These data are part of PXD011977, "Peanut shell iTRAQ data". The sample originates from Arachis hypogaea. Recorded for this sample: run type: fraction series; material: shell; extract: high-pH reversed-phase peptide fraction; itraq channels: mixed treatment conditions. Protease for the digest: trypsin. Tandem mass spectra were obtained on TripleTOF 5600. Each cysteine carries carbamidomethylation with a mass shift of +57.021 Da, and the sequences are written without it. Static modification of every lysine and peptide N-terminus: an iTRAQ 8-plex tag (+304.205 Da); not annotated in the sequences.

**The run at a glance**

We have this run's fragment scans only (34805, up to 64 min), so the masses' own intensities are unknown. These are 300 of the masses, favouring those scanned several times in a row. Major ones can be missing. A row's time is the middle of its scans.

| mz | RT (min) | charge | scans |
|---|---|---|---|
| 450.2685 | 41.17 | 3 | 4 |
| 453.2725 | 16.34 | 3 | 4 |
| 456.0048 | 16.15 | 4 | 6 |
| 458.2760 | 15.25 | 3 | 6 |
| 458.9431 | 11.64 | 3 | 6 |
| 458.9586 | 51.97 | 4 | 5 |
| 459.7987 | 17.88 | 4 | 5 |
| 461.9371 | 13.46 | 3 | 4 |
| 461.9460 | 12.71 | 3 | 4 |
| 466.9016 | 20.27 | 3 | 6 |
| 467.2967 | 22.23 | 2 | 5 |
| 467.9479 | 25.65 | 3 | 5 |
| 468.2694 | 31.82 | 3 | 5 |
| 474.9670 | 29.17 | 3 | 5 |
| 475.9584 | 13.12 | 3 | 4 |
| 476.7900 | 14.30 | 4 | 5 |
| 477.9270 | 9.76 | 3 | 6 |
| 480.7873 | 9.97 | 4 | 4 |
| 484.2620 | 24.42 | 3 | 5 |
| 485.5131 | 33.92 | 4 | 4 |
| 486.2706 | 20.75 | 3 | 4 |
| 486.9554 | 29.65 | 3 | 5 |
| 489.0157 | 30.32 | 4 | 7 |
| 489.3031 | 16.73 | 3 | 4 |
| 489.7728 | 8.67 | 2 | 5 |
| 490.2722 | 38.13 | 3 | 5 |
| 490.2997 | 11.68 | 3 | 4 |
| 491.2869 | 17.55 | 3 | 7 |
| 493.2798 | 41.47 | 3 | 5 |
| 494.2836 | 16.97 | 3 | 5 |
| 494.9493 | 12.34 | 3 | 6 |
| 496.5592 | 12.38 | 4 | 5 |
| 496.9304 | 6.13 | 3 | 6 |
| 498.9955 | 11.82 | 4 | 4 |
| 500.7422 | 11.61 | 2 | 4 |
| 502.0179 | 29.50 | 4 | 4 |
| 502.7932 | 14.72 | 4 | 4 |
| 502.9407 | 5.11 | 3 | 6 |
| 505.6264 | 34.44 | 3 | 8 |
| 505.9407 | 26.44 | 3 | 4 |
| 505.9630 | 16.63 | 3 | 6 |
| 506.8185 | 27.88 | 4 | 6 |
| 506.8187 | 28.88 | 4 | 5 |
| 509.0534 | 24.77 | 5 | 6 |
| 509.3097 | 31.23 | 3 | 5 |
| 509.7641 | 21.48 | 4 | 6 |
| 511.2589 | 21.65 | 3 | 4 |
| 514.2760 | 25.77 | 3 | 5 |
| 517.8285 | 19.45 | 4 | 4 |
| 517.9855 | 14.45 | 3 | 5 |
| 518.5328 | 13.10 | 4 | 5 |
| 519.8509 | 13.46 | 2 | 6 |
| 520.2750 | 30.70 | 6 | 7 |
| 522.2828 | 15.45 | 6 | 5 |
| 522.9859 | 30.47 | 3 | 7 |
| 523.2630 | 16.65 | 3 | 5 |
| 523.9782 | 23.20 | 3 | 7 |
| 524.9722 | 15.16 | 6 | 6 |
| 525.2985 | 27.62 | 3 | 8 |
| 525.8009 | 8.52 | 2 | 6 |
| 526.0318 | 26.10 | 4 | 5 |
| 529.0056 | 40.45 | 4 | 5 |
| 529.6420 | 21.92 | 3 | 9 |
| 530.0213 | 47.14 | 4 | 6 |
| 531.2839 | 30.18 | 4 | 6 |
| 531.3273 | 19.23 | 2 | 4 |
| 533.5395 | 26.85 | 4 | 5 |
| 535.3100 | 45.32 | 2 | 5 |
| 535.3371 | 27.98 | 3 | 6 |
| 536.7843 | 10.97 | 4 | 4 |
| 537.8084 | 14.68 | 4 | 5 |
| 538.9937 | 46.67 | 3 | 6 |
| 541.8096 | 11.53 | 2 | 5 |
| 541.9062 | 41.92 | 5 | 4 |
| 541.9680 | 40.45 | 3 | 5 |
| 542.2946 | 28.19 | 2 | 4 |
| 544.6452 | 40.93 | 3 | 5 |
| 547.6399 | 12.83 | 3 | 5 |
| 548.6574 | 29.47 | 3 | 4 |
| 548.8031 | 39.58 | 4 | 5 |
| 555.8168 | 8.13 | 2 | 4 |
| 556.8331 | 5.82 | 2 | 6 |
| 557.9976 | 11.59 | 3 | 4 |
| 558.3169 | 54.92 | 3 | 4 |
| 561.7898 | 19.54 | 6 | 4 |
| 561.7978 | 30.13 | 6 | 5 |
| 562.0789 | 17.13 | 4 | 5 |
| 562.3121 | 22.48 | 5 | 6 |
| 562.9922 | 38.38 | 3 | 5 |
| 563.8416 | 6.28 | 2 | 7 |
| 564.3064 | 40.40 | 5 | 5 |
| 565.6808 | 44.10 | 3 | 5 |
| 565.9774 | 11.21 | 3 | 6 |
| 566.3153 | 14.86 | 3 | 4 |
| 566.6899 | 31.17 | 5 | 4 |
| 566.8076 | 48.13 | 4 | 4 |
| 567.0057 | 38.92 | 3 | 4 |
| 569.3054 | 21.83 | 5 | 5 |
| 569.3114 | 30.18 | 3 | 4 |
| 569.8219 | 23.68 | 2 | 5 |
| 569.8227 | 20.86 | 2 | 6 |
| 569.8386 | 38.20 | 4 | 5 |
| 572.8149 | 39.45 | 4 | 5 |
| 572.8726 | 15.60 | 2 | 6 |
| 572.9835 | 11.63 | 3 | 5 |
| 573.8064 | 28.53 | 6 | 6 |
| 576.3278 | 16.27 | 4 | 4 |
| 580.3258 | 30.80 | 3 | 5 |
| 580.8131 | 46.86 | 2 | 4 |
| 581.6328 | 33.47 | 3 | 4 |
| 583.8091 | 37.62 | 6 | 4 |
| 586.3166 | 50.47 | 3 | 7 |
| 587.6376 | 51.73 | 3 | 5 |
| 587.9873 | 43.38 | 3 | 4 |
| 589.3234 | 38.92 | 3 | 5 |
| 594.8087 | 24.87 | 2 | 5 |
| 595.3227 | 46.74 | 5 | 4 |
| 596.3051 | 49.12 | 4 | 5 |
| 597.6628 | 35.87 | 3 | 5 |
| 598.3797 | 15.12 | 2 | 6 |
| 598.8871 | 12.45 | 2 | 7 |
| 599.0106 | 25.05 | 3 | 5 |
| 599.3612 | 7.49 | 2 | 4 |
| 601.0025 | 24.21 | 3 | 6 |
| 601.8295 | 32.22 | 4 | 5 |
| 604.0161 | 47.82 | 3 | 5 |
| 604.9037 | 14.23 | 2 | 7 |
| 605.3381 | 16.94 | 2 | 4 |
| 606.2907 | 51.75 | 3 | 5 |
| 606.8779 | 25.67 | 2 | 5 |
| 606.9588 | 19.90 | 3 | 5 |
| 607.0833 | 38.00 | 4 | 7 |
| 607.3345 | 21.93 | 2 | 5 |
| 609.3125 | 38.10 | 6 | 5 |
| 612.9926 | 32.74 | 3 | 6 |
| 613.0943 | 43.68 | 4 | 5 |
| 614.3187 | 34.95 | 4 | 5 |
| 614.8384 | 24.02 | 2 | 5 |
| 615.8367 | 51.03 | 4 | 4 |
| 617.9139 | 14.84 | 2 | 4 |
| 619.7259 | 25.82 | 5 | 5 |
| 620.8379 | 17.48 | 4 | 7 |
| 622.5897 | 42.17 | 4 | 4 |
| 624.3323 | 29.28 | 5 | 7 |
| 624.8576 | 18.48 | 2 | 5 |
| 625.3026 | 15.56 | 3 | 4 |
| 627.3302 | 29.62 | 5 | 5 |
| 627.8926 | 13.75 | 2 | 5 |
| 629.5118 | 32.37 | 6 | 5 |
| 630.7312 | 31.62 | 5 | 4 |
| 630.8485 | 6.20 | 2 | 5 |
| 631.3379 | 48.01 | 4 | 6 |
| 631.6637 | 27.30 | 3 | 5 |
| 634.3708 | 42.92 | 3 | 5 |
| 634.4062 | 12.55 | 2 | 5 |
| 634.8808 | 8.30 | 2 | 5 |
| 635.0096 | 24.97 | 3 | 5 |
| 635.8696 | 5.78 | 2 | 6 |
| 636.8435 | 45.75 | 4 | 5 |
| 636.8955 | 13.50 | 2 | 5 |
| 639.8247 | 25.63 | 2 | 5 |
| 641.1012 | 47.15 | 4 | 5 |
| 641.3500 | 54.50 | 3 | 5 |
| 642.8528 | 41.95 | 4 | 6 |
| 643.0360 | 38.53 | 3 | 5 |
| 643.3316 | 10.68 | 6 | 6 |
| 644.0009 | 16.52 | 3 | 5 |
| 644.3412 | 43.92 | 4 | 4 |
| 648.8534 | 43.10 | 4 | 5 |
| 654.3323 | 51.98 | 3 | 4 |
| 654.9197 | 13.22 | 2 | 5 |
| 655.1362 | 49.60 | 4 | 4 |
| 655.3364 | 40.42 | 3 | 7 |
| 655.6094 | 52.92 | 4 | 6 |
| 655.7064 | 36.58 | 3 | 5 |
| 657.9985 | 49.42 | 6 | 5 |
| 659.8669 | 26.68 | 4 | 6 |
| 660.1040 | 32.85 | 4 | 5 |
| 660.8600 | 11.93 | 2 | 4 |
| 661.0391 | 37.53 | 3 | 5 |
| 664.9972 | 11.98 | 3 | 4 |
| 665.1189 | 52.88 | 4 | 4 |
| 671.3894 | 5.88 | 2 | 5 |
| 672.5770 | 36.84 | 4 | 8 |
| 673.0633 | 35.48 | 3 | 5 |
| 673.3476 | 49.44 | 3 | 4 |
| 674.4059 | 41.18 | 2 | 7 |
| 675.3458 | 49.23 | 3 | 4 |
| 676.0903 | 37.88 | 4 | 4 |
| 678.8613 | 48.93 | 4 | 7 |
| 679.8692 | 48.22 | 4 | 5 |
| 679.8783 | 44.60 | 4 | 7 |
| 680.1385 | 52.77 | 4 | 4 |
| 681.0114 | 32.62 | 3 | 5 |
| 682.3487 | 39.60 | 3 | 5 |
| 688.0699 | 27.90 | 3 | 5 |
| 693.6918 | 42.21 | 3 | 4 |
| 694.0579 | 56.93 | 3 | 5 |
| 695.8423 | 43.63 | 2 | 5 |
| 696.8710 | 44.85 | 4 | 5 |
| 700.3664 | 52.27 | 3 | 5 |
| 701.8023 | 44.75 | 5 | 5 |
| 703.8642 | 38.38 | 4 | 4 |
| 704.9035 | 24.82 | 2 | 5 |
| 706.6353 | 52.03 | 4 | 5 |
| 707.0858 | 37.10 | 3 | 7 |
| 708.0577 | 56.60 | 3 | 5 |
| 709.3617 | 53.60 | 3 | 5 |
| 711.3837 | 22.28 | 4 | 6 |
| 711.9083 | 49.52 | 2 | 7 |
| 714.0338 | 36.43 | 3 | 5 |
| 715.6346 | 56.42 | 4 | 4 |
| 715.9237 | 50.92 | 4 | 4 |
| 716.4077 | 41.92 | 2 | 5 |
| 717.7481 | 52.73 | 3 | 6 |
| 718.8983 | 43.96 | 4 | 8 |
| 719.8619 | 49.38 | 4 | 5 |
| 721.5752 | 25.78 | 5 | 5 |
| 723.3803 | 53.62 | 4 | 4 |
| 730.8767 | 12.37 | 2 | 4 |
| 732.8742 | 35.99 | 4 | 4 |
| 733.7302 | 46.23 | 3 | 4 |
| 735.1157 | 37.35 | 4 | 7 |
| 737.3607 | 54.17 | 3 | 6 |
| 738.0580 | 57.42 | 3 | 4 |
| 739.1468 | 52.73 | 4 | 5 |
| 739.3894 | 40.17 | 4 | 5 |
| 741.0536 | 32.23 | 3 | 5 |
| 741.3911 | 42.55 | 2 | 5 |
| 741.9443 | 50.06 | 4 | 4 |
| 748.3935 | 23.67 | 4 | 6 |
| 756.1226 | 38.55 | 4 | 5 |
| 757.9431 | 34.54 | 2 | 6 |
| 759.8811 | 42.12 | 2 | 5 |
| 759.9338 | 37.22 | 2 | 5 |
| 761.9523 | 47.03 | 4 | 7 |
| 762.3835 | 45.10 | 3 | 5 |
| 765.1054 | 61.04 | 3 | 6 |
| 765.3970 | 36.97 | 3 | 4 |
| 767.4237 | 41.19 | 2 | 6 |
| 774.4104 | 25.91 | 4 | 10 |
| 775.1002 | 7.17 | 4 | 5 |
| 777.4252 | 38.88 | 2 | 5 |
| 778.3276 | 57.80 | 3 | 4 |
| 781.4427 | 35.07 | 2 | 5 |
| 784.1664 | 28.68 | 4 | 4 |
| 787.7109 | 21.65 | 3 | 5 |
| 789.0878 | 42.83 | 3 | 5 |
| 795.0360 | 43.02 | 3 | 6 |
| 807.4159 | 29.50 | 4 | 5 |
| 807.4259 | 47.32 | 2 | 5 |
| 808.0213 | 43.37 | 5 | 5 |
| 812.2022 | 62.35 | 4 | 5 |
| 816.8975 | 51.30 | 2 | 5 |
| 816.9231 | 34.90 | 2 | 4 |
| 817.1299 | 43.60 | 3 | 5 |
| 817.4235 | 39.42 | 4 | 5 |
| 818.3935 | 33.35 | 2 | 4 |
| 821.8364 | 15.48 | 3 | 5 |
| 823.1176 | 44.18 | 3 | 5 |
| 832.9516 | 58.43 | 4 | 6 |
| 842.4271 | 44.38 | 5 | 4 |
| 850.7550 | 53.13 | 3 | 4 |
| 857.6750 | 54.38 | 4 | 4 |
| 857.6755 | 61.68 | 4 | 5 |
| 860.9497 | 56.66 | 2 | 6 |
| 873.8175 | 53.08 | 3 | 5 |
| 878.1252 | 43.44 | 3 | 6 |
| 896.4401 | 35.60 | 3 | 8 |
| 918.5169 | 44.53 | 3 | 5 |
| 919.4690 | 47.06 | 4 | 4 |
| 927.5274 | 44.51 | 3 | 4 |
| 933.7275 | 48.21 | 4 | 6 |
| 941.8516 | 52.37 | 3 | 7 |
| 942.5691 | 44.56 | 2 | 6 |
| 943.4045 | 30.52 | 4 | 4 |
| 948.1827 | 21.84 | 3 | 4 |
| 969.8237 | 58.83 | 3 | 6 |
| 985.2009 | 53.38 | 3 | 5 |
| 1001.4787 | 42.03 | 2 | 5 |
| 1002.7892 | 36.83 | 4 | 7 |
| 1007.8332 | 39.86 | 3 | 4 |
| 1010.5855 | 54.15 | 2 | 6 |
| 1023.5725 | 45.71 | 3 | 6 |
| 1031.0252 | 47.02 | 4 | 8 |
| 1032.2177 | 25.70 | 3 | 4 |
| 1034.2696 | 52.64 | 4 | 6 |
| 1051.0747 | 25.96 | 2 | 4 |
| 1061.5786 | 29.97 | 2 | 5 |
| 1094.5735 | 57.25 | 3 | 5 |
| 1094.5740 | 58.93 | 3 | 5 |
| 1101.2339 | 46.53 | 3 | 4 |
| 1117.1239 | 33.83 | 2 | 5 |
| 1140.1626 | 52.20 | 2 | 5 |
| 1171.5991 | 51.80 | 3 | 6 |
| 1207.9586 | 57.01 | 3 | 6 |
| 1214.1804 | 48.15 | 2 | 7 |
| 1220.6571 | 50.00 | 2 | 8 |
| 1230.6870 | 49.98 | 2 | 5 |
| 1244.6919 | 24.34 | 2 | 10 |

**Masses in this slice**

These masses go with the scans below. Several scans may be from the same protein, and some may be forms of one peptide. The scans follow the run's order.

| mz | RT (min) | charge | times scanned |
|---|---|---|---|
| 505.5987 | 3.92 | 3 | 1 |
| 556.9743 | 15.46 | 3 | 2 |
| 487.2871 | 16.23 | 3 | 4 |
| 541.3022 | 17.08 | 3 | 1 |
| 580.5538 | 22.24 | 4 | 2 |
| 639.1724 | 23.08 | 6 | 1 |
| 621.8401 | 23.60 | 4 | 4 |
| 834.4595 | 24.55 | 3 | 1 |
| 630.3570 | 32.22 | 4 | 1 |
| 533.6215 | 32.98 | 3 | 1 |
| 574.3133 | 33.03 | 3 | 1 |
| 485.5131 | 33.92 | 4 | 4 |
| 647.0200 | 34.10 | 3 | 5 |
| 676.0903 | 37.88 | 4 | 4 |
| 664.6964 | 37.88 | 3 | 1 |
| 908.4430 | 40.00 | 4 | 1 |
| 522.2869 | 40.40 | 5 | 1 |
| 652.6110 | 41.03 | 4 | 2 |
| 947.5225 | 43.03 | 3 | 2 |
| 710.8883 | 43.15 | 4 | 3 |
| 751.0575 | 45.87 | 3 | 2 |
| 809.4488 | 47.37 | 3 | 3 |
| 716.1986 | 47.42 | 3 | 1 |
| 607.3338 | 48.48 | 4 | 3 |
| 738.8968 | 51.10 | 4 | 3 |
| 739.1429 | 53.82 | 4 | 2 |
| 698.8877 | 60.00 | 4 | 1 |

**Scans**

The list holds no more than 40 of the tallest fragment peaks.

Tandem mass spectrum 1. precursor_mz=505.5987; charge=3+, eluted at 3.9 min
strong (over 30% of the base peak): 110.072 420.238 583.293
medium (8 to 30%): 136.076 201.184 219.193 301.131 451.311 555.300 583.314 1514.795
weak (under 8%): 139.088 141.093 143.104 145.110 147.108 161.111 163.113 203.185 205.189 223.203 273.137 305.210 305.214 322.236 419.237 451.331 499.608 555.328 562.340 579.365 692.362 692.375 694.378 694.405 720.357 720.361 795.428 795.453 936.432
Sequence: DYHTDQK
Confidence in the match: near certain
From: a variant or close relative of Mitochondrial outer membrane protein porin (Ahy_A10g047731, A0A445B3G3)
Marked peaks:
mz,ion
110.07,Imm-H
136.08,Imm-Y
305.21,whole tag
420.24,b1+
451.31,y1+
499.61,parent-H2O+++
555.30,a2+
562.34,y2-NH3+
583.29,b2+
692.36,a3+
694.41,y3+
720.36,b3+
795.45,y4+
936.43,b5+
1514.80,parent+

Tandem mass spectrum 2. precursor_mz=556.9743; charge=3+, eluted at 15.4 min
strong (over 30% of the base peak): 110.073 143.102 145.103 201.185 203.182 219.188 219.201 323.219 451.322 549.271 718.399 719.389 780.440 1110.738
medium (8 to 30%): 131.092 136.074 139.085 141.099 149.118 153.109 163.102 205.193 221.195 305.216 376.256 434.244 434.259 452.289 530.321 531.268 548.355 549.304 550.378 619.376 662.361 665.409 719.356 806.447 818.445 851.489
Sequence: EDLGVADDVK
Confidence in the match: near certain
From: L-arabinokinase (Ahy_A06g030282, A0A445CVT7)
Marked peaks:
mz,ion
434.26,b1+
451.32,y1+
531.27,b2-H2O+
550.38,y2+
662.36,b3+
665.41,y3+
719.39,b4+
780.44,y4+
818.45,b5+
851.49,y5+

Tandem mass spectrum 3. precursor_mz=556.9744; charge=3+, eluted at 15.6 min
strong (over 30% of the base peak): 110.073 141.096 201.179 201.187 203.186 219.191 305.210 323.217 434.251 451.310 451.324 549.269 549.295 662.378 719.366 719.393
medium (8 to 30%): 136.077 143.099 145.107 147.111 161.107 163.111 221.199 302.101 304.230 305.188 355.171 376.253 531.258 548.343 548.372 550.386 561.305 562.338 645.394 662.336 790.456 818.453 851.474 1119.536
Same precursor as scan 2 and at about the same time. The peaks in common include that scan's b1+, b4+, b5+, y1+, y2+ and y5+.
Sequence: EDLGVADDVK
Confidence in the match: near certain
From: L-arabinokinase (Ahy_A06g030282, A0A445CVT7)
Marked peaks:
mz,ion
305.21,whole tag
434.25,b1+
451.32,y1+
550.39,y2+
662.38,b3+
719.39,b4+
790.46,a5+
818.45,b5+
851.47,y5+
1119.54,b8+

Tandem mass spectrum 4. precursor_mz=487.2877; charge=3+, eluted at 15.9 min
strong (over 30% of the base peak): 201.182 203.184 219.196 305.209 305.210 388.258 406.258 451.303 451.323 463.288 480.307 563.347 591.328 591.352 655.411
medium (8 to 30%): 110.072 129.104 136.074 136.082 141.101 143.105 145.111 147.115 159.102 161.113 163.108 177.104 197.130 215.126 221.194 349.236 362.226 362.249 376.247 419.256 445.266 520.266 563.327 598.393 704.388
Sequence: TGQLTGFK
Confidence in the match: very likely
From: Amine oxidase (Ahy_B03g068718, A0A445AAM6)
Marked peaks:
mz,ion
406.26,b1+
445.27,b2-H2O+
451.32,y1+
463.29,b2+
563.35,a3+
591.35,b3+
598.39,y2+
655.41,y3+

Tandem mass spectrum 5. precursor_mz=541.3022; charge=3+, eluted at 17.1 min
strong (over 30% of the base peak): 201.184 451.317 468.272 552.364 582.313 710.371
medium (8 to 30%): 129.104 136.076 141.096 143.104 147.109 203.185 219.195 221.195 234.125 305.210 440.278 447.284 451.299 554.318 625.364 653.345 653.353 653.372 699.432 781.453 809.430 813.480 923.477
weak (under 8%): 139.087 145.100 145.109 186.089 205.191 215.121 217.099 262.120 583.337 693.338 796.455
Sequence: YNAGVNFTK
Confidence in the match: near certain
From: Mitochondrial outer membrane protein porin (Ahy_A10g047731, A0A445B3G3)
Marked peaks:
mz,ion
136.08,Imm-Y
305.21,whole tag
440.28,a1+
451.32,y1+
468.27,b1+
552.36,y2+
554.32,a2+
582.31,b2+
625.36,a3+
653.35,b3+
693.34,b4-NH3+
699.43,y3+
710.37,b4+
796.46,y4-NH3+
813.48,y4+
923.48,b6+

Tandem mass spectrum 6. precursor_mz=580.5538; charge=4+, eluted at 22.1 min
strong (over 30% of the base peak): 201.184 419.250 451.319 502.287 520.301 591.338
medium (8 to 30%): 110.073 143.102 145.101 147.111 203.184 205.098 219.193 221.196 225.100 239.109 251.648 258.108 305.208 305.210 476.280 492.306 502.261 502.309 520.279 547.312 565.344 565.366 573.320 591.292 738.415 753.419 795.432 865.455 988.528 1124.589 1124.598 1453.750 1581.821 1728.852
Sequence: NTAFGAEVTHSFSTNK
Confidence in the match: near certain
From: Mitochondrial outer membrane protein porin (Ahy_A10g047731, A0A445B3G3)
Marked peaks:
mz,ion
110.07,Imm-H
205.10,int. FG
225.10,int. HS
258.11,int. GAE
305.21,whole tag
419.25,b1+
451.32,y1+
492.31,a2+
502.29,b2-H2O+
520.30,b2+
565.37,y2+
573.32,b3-H2O+
591.34,b3+
738.42,b4+
795.43,b5+
1124.60,y7+
1453.75,y10+
1581.82,y12+
1728.85,y13+

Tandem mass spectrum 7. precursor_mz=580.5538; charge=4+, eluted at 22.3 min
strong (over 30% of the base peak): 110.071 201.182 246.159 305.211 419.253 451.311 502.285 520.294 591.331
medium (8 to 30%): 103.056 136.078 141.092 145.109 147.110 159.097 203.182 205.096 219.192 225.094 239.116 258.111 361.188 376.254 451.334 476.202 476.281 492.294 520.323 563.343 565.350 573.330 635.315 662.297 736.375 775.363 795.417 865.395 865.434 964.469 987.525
The same precursor as scan 6 and at about the same time. Shared peaks include that scan's b1+, b2+, b3+, b5+ and y1+.
Sequence: NTAFGAEVTHSFSTNK
Confidence in the match: very likely
From: Mitochondrial outer membrane protein porin (Ahy_A10g047731, A0A445B3G3)
Marked peaks:
mz,ion
110.07,Imm-H
225.09,int. HS
419.25,b1+
451.31,y1+
502.29,b2-H2O+
520.29,b2+
565.35,y2+
591.33,b3+
775.36,b12-NH3++
795.42,b5+
987.53,y6+

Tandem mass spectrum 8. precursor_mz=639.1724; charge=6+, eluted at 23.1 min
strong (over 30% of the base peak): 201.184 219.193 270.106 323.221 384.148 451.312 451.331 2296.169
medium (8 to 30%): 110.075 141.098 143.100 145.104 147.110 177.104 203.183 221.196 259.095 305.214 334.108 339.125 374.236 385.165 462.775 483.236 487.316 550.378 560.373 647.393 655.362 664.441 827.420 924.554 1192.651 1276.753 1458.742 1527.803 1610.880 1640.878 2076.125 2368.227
Sequence: unidentified

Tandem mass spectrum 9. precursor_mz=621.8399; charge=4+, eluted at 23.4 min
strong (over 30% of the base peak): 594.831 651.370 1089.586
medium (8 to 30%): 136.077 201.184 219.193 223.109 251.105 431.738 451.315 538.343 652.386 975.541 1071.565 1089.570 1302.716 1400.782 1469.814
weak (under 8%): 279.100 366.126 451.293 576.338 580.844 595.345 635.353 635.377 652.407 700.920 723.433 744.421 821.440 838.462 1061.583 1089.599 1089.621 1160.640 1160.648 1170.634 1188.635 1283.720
Sequence: RN(-17.03)GQTLNVLVTYDANSK
Confidence in the match: long shot
Close rivals: RNGQTLN(-17.03)VLVTYDANSK (long shot); RNGQ(-17.03)TLNVLVTYDANSK (long shot)
From: Mannose/glucose-binding lectin (B4UWC8), if the peptide is right
Marked peaks for the leading candidate:
mz,ion
136.08,Imm-Y
451.32,y1+
538.34,y2+
635.38,y3-NH3+
652.39,y3+
723.43,y4+
821.44,y5-NH3+
838.46,y5+
1071.57,b7+
1170.63,b8+
1283.72,b9+

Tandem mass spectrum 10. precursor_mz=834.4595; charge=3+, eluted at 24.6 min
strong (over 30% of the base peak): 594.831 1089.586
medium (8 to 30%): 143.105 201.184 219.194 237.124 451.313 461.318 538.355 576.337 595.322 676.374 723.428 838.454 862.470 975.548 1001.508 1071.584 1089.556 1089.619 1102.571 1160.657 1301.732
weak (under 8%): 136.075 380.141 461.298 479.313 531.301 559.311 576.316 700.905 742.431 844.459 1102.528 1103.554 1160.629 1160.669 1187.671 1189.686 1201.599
Sequence: RNGQTLNVLVTYDANSK
Confidence in the match: near certain
From: Mannose/glucose-binding lectin (B4UWC8)
Marked peaks:
mz,ion
136.08,Imm-Y
380.14,int. TYD
451.31,y1+
461.32,b1+
538.36,y2+
723.43,y4+
742.43,b4-H2O+
838.45,y5+
844.46,b5-NH3+
862.47,y13-H2O++
1001.51,y6+
1071.58,b7-NH3+
1102.57,y7+
1187.67,b8+

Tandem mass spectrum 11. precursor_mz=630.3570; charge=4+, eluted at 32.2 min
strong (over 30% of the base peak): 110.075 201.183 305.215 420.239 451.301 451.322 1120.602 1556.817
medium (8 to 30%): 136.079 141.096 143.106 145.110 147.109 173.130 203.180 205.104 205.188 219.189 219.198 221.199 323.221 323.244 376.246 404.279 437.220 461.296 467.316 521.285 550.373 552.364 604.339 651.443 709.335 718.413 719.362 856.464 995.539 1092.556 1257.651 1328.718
Sequence: N(+0.98)TLTLGSQHALDPLTTVK
Confidence in the match: toss-up
From: Mitochondrial outer membrane protein porin (Ahy_A10g047731, A0A445B3G3), if the peptide is right
Marked peaks:
mz,ion
420.24,b1+
451.32,y1+
521.29,b2+
651.44,y3+
1120.60,b8+
1257.65,b9+
1328.72,b10+
1556.82,b12+

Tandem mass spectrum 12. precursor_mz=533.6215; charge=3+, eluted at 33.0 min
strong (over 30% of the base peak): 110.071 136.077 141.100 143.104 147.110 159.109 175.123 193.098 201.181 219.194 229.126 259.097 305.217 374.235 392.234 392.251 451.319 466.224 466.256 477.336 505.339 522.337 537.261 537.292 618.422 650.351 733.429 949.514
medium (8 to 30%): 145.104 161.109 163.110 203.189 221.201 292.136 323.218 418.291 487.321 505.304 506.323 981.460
Sequence: SLLDTDLAGYAR
Confidence in the match: very likely
From: Uncharacterized protein (Ahy_A03g016544, A0A445E3L3)
Marked peaks:
mz,ion
136.08,Imm-Y
229.13,y2-NH3+
392.25,b1+
477.34,a2+
487.32,b2-H2O+
505.34,b2+
618.42,b3+
650.35,y6+
733.43,b4+
949.51,b6+
981.46,y9+

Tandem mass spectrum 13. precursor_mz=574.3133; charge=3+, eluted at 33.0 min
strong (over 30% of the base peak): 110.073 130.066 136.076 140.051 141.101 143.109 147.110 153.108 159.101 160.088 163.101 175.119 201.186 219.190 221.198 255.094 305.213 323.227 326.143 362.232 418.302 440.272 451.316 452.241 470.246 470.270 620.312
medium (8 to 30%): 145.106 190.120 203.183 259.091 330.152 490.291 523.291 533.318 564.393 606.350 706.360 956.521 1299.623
Sequence: GQHFTLLPFGSGR
Confidence in the match: toss-up
From: 2-hydroxyisoflavanone synthase (Ahy_B03g063157, A0A444ZWH8), if the peptide is right
Marked peaks:
mz,ion
110.07,Imm-H
160.09,y3++
175.12,y1+
305.21,whole tag
362.23,b1+
490.29,b2+
620.31,y6+

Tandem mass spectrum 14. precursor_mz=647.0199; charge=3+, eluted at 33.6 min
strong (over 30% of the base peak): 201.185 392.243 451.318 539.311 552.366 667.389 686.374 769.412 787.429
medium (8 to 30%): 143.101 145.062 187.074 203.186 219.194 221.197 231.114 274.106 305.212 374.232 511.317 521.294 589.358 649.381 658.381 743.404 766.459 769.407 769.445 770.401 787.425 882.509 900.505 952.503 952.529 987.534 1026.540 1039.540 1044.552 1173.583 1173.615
Sequence: SFFTISGEVDTK
Confidence in the match: near certain
From: Mitochondrial outer membrane protein porin (Ahy_A10g047731, A0A445B3G3)
Marked peaks:
mz,ion
305.21,whole tag
392.24,b1+
451.32,y1+
511.32,a2+
521.29,b2-H2O+
539.31,b2+
552.37,y2+
649.38,y3-H2O+
658.38,a3+
667.39,y3+
686.37,b3+
766.46,y4+
769.41,b4-H2O+
787.43,b4+
882.51,b5-H2O+
900.51,b5+
952.53,y6+
987.53,b6+
1026.54,b7-H2O+
1039.54,y7+
1044.55,b7+
1173.62,b8+

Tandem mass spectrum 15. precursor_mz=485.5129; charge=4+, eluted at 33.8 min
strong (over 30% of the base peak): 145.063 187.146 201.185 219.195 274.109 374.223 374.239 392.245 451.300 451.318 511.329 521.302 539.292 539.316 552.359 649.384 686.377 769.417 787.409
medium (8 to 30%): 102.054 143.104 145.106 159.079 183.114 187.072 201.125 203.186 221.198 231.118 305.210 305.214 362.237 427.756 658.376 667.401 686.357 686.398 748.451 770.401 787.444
Same neutral mass as scan 14, at another charge and at about the same time. Shared peaks include that scan's b1+, b2+, b3+, b4+, y1+, y2+ and y3+.
Sequence: SFFTISGEVDTK
Confidence in the match: near certain
From: Mitochondrial outer membrane protein porin (Ahy_A10g047731, A0A445B3G3)
Marked peaks:
mz,ion
102.05,Imm-E
183.11,int. IS-H2O
187.07,int. GE
201.13,int. IS
305.21,whole tag
392.25,b1+
451.32,y1+
521.30,b2-H2O+
539.32,b2+
552.36,y2+
649.38,y3-H2O+
658.38,a3+
667.40,y3+
686.38,b3+
748.45,y4-H2O+
769.42,b4-H2O+
787.44,b4+

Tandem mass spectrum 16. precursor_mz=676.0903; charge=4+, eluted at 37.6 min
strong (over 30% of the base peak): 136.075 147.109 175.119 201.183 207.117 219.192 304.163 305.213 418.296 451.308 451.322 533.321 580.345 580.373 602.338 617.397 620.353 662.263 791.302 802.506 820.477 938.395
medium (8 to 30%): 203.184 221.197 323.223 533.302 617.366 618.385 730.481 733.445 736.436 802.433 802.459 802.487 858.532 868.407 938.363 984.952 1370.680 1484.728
Sequence: LDSLSFSYNKFEQDDER
Confidence in the match: near certain
From: Mannose/glucose-binding lectin (B4UWC8)
Marked peaks:
mz,ion
136.08,Imm-Y
175.12,y1+
304.16,y2+
305.21,whole tag
418.30,b1+
533.32,b2+
580.37,int. KF
602.34,b3-H2O+
620.35,b3+
662.26,y5+
733.45,b4+
791.30,y6+
802.46,b5-H2O+
820.48,b5+
938.40,y7+
984.95,y13++
1370.68,y8+
1484.73,y9+

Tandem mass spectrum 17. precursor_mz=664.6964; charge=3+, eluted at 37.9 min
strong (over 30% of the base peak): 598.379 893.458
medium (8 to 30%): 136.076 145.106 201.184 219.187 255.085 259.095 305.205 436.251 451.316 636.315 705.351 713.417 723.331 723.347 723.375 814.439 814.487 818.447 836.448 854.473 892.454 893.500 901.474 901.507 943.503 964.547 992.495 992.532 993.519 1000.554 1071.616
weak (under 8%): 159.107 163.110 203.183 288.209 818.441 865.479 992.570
Sequence: MAESLGVVSTDFK
Confidence in the match: near certain
From: 2-oxoglutarate-dependent dioxygenase DAO (Ahy_A02g007594, A0A445ECP4)
Marked peaks:
mz,ion
436.25,b1+
451.32,y1+
598.38,y2+
705.35,b4-H2O+
713.42,y3+
723.38,b4+
818.44,b5-H2O+
836.45,b5+
893.46,b6+
901.51,y5+
992.53,b7+
1000.55,y6+

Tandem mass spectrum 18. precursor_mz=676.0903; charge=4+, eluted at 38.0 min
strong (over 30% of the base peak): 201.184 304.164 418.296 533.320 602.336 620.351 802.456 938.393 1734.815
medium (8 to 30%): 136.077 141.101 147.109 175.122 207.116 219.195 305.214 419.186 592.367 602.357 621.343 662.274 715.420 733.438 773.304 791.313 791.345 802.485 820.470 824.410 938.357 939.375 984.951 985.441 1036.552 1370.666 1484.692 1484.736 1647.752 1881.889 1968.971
Same precursor as scan 16 and at about the same time. The peaks in common include scan 16's y1+, y2+, y5+, y6+, y7+, y8+, y9+ and y13++.
Sequence: LDSLSFSYNKFEQDDER
Confidence in the match: near certain
From: Mannose/glucose-binding lectin (B4UWC8)
Marked peaks:
mz,ion
136.08,Imm-Y
175.12,y1+
304.16,y2+
305.21,whole tag
418.30,b1+
419.19,y3+
533.32,b2+
592.37,a3+
602.34,b3-H2O+
620.35,b3+
662.27,y5+
715.42,b4-H2O+
733.44,b4+
773.30,y6-H2O+
791.31,y6+
802.46,b5-H2O+
820.47,b5+
824.41,y10++
938.39,y7+
984.95,y13++
1036.55,b7-H2O+
1370.67,y8+
1484.74,y9+
1734.82,y11+
1881.89,y12+

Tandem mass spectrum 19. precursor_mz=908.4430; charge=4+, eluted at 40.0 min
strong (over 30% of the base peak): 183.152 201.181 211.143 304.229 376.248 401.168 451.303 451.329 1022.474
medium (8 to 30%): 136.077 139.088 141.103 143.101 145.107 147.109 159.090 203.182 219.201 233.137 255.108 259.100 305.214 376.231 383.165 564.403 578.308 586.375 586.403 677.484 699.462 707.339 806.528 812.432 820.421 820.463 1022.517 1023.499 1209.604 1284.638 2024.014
Sequence: ASDELSDMQTN(+0.98)GVNNDEVEQDDLELLK
Confidence in the match: toss-up
Close rivals: ASDELSDMQTNGVNNDEVEQDDLELLK selected as M+1 (long shot); ASDELSDMQTNGVN(+0.98)NDEVEQDDLELLK (long shot); ASDELSDMQTNGVNN(+0.98)DEVEQDDLELLK (long shot)
From: L-arabinokinase (Ahy_A06g030282, A0A445CVT7)
Marked peaks for the leading candidate:
mz,ion
376.25,b1+
451.30,y5-H2O++
564.40,y2+
578.31,b3+
677.48,y3+
707.34,b4+
806.53,y4+
820.42,b5+
1022.47,b7+

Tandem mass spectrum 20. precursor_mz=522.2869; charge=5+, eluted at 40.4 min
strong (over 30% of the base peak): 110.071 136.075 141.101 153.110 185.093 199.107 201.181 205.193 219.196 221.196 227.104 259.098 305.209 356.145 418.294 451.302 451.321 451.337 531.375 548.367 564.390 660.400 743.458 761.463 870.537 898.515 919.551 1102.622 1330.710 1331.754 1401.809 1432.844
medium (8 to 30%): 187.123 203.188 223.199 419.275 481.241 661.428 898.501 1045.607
Sequence: LIETHFGIDVATSPEELK
Confidence in the match: near certain
From: EF-hand domain-containing protein (Ahy_A01g003983, A0A445EUE7)
Marked peaks:
mz,ion
110.07,Imm-H
305.21,whole tag
356.15,int. PEE
418.29,b1+
451.32,y1+
481.24,int. IETH
531.38,b2+
564.39,y2+
743.46,b4-H2O+
761.46,b4+
898.52,b5+
919.55,y5+
1045.61,b6+
1102.62,b7+
1330.71,b9+

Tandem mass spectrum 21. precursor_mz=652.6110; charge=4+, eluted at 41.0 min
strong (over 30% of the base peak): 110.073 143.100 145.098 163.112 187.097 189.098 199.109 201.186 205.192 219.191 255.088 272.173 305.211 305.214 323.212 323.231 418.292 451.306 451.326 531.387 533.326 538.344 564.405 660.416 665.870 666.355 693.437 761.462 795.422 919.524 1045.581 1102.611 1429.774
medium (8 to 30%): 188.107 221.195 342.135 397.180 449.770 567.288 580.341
Same neutral mass as scan 20, in a different charge state. Shared peaks include that scan's b1+, b2+, b4+, b7+ and y1+.
Sequence: LIETHFGIDVATSPEELK
Confidence in the match: near certain
From: EF-hand domain-containing protein (Ahy_A01g003983, A0A445EUE7)
Marked peaks:
mz,ion
110.07,Imm-H
305.21,whole tag
418.29,b1+
449.77,b5++
451.33,y1+
531.39,b2+
564.41,y2+
660.42,b3+
665.87,b9++
693.44,y3+
761.46,b4+
919.52,y5+
1045.58,b6+
1102.61,b7+
1429.77,b10+

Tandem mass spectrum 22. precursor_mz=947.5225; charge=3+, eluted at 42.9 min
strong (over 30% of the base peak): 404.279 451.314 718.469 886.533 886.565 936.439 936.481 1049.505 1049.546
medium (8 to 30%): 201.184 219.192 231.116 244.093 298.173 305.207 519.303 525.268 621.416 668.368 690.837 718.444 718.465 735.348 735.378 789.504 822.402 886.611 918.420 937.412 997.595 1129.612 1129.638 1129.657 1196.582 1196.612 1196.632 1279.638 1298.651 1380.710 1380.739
Sequence: VDTDSNLFTTITVNEPAPGLK
Confidence in the match: near certain
From: Mitochondrial outer membrane protein porin (Ahy_A10g047731, A0A445B3G3)
Marked peaks:
mz,ion
404.28,b1+
451.31,y1+
519.30,b2+
621.42,y3+
718.47,y4+
735.38,b4+
789.50,y5+
822.40,b5+
886.57,y6+
936.44,b6+
997.60,y7-H2O+
1049.55,b7+
1129.66,y8+
1196.61,b8+
1279.64,b9-H2O+
1380.71,b10-H2O+

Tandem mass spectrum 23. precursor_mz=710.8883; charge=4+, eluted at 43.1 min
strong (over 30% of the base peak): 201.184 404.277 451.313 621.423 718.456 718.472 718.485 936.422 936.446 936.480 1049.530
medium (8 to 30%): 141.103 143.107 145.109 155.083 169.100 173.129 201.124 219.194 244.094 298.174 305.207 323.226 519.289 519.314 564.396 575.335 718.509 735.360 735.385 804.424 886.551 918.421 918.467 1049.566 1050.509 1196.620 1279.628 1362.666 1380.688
Same neutral mass as scan 22, at another charge and at about the same time. The peaks in common include that scan's b4+, b6+, b7+, b8+, y1+, y3+, y4+ and y6+.
Sequence: VDTDSNLFTTITVNEPAPGLK
Confidence in the match: near certain
From: Mitochondrial outer membrane protein porin (Ahy_A10g047731, A0A445B3G3)
Marked peaks:
mz,ion
305.21,whole tag
404.28,b1+
451.31,y1+
519.31,b2+
564.40,y2+
621.42,y3+
718.47,y4+
735.39,b4+
886.55,y6+
918.42,b6-H2O+
936.45,b6+
1049.53,b7+
1196.62,b8+
1279.63,b9-H2O+
1380.69,b10-H2O+

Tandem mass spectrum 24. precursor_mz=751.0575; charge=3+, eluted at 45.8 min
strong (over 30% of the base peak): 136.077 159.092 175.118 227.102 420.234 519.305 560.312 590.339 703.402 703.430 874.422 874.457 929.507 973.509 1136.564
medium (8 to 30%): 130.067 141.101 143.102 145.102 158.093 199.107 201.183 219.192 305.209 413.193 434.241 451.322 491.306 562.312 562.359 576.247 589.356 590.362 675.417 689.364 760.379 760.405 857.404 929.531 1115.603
Sequence: DVAIPEWYVNAESQLGR
Confidence in the match: near certain
From: L-arabinokinase (Ahy_A06g030282, A0A445CVT7)
Marked peaks:
mz,ion
136.08,Imm-Y
158.09,y1-NH3+
159.09,Imm-W
175.12,y1+
199.11,int. PE-CO
227.10,int. PE
305.21,whole tag
420.23,b1+
491.31,a2+
519.31,b2+
560.31,y5+
562.36,a3+
576.25,int. PEWY
590.34,b3+
689.36,y6+
703.43,b4+
760.41,y7+
857.40,y8-NH3+
874.42,y8+
929.53,b6+
973.51,y9+
1115.60,b7+
1136.56,y10+

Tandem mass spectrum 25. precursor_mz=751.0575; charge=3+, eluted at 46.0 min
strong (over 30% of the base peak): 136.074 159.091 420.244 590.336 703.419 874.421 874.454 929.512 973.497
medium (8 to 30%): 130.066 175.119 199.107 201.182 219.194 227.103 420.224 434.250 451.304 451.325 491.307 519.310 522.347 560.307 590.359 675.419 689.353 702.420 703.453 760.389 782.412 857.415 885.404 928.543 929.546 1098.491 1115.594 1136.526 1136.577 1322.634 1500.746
Same precursor as scan 24 and at about the same time. The peaks in common include scan 24's b6+, b7+, y1+, y5+, y6+, y7+, y9+ and y10+.
Sequence: DVAIPEWYVNAESQLGR
Confidence in the match: near certain
From: L-arabinokinase (Ahy_A06g030282, A0A445CVT7)
Marked peaks:
mz,ion
136.07,Imm-Y
159.09,Imm-W
175.12,y1+
199.11,int. PE-CO
227.10,int. PE
420.24,b1+
491.31,a2+
519.31,b2+
560.31,y5+
590.34,b3+
689.35,y6+
703.42,b4+
760.39,y7+
857.42,y8-NH3+
874.45,y8+
929.51,b6+
973.50,y9+
1115.59,b7+
1136.58,y10+
1322.63,y11+

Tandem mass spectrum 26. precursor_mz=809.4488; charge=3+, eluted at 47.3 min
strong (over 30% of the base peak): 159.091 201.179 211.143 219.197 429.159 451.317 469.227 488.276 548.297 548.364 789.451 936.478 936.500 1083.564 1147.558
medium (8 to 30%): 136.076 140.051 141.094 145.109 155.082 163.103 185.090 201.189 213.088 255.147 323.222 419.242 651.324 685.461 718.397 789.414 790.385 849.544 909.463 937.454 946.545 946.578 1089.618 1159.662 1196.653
Sequence: GADGIAFFIAAPDSQIPK
Confidence in the match: near certain
From: Mannose/glucose-binding lectin (B4UWC8)
Marked peaks:
mz,ion
451.32,y1+
548.30,b3+
548.36,y2+
718.40,b5+
789.45,b6+
936.50,b7+
1083.56,b8+
1159.66,y8+
1196.65,b9+

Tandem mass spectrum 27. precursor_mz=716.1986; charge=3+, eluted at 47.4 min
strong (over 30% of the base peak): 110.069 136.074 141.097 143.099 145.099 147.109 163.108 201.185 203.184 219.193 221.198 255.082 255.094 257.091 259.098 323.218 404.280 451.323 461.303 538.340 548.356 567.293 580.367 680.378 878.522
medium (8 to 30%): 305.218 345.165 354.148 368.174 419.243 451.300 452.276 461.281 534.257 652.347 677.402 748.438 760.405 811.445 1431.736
Sequence: unknown

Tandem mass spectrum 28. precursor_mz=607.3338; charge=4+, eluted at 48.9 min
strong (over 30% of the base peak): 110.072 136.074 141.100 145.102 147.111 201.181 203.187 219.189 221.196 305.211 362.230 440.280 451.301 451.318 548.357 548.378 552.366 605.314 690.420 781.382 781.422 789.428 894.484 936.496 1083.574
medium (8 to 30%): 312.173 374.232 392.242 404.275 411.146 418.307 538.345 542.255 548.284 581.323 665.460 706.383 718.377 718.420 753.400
Same neutral mass as scan 26, in a different charge state, but 2 min later. The peaks in common include scan 26's b3+, b7+, b8+ and y1+.
Sequence: GADGIAFFIAAPDSQIPK
Confidence in the match: very likely
From: Mannose/glucose-binding lectin (B4UWC8)
Marked peaks:
mz,ion
305.21,whole tag
362.23,b1+
451.32,y1+
548.28,b3+
548.38,y2+
605.31,b4+
789.43,b6+
936.50,b7+
1083.57,b8+

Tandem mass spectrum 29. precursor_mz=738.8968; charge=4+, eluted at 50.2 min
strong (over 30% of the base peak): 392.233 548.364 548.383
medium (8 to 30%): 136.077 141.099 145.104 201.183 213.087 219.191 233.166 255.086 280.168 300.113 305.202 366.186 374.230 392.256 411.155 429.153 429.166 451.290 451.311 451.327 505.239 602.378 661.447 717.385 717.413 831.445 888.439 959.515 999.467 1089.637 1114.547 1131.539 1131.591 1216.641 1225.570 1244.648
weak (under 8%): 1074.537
Compared with scan 26, this peptide measures about 526.23 Da heavier. Recurring here: that scan's y1+ and y2+. Moved by the same mass: that scan's b3+ to 1074.54 (b8+ here), b5+ to 1244.65 (b10+ here).
Sequence: SPNDIGADGIAFFIAAPDSQIPK
Confidence in the match: very likely
From: Mannose/glucose-binding lectin (B4UWC8)
Marked peaks:
mz,ion
451.31,y1+
548.36,y2+
661.45,y3+
831.45,b5+
959.52,b7+
1074.54,b8+
1114.55,b9-NH3+
1131.54,b9+
1216.64,a10+
1244.65,b10+

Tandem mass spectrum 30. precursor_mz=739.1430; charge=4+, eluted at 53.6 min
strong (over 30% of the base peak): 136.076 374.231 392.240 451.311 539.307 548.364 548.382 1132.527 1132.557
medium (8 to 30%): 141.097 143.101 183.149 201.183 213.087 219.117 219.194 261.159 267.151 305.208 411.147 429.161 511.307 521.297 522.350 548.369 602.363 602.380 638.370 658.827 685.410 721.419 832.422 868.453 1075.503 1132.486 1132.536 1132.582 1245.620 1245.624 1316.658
Against scan 29, the neutral mass is about 0.98 Da heavier. Recurring here: scan 29's y1+ and y2+. Moved by the same mass: that scan's b5+ to 832.42, b8+ to 1075.50, b9+ to 1132.54, b10+ to 1245.62.
Sequence: SPN(+0.98)DIGADGIAFFIAAPDSQIPK
Confidence in the match: very likely
From: Mannose/glucose-binding lectin (B4UWC8)
Marked peaks:
mz,ion
305.21,whole tag
392.24,b1+
451.31,y1+
548.37,y2+
832.42,b5+
1075.50,b8+
1132.54,b9+
1245.62,b10+
1316.66,b11+

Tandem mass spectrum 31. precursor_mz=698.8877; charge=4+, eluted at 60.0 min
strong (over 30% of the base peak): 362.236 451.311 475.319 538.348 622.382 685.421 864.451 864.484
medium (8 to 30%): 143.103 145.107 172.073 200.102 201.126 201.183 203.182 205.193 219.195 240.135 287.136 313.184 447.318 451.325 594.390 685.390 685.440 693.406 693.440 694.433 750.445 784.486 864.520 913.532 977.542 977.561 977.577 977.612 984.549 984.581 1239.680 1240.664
Sequence: GIFAGNIFDLGSAQLAEVFSK
Confidence in the match: near certain
From: Damage-control phosphatase ARMT1-like metal-binding domain-containing protein (Ahy_B05g074163, A0A444YYF0)
Marked peaks:
mz,ion
172.07,int. GN
200.10,int. AQ
287.14,int. SAQ
362.24,b1+
447.32,a2+
451.33,y1+
475.32,b2+
538.35,y2+
594.39,a3+
622.38,b3+
685.42,y3+
750.45,b5+
784.49,y4+
864.48,b6+
913.53,y5+
977.58,b7+
984.58,y6+
1239.68,b9+

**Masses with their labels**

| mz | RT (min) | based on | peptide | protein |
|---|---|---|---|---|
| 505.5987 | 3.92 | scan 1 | DYHTDQK | a variant or close relative of Mitochondrial outer membrane protein porin (A0A445B3G3) |
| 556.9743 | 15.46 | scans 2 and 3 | EDLGVADDVK | L-arabinokinase (A0A445CVT7) |
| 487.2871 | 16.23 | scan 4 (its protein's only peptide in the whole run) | TGQLTGFK | Amine oxidase (A0A445AAM6) (rests on one peptide) |
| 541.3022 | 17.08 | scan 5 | YNAGVNFTK | Mitochondrial outer membrane protein porin (A0A445B3G3) |
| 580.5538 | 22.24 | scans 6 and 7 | NTAFGAEVTHSFSTNK | Mitochondrial outer membrane protein porin (A0A445B3G3) |
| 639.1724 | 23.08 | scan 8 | no label | - |
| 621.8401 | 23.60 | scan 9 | RN(-17.03)GQTLNVLVTYDANSK (only a guess) | Mannose/glucose-binding lectin (B4UWC8), if the peptide is right |
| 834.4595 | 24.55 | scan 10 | RNGQTLNVLVTYDANSK | Mannose/glucose-binding lectin (B4UWC8) |
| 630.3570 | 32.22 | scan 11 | N(+0.98)TLTLGSQHALDPLTTVK (uncertain) | Mitochondrial outer membrane protein porin (A0A445B3G3), if the peptide is right |
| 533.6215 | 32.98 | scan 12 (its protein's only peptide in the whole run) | SLLDTDLAGYAR | Uncharacterized protein (A0A445E3L3) (rests on one peptide) |
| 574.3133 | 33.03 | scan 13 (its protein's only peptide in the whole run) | GQHFTLLPFGSGR (uncertain) | 2-hydroxyisoflavanone synthase (A0A444ZWH8), if the peptide is right (rests on one peptide) |
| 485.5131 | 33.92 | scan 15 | SFFTISGEVDTK | Mitochondrial outer membrane protein porin (A0A445B3G3) |
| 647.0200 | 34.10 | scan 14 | SFFTISGEVDTK | Mitochondrial outer membrane protein porin (A0A445B3G3) |
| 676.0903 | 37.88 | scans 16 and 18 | LDSLSFSYNKFEQDDER | Mannose/glucose-binding lectin (B4UWC8) |
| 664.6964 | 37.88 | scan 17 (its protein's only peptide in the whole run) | MAESLGVVSTDFK | 2-oxoglutarate-dependent dioxygenase DAO (A0A445ECP4) (rests on one peptide) |
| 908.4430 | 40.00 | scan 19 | ASDELSDMQTN(+0.98)GVNNDEVEQDDLELLK (uncertain) | L-arabinokinase (A0A445CVT7) |
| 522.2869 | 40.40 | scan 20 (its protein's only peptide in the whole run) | LIETHFGIDVATSPEELK | EF-hand domain-containing protein (A0A445EUE7) (rests on one peptide) |
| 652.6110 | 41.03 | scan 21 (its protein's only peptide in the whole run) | LIETHFGIDVATSPEELK | EF-hand domain-containing protein (A0A445EUE7) (rests on one peptide) |
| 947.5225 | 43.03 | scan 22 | VDTDSNLFTTITVNEPAPGLK | Mitochondrial outer membrane protein porin (A0A445B3G3) |
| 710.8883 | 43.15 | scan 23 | VDTDSNLFTTITVNEPAPGLK | Mitochondrial outer membrane protein porin (A0A445B3G3) |
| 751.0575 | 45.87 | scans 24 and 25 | DVAIPEWYVNAESQLGR | L-arabinokinase (A0A445CVT7) |
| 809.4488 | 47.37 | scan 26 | GADGIAFFIAAPDSQIPK | Mannose/glucose-binding lectin (B4UWC8) |
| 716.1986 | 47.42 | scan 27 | no label | - |
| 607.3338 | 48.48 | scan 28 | GADGIAFFIAAPDSQIPK | Mannose/glucose-binding lectin (B4UWC8) |
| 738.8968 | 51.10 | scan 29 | SPNDIGADGIAFFIAAPDSQIPK | Mannose/glucose-binding lectin (B4UWC8) |
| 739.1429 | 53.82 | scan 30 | SPN(+0.98)DIGADGIAFFIAAPDSQIPK | Mannose/glucose-binding lectin (B4UWC8) |
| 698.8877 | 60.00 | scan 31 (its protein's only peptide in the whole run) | GIFAGNIFDLGSAQLAEVFSK | Damage-control phosphatase ARMT1-like metal-binding domain-containing protein (A0A444YYF0) (rests on one peptide) |

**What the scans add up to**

- Scans 1, 5, 6, 7, 14, 15, 22 and 23: 5 peptides of Mitochondrial outer membrane protein porin (Ahy_A10g047731, A0A445B3G3) or of its close relatives. Scan 11 may belong here too.
- Scans 2, 3, 19, 24 and 25: 3 peptides of L-arabinokinase (Ahy_A06g030282, A0A445CVT7). These scans cover residues 213-222, 403-419 and 748-774 of its 989 residues.
- Scans 10, 16, 18, 26, 28, 29 and 30: 4 peptides of Mannose/glucose-binding lectin (B4UWC8). These scans cover residues 27-43, 107-129 and 193-209 of its 242 residues. Scan 9 may belong here too.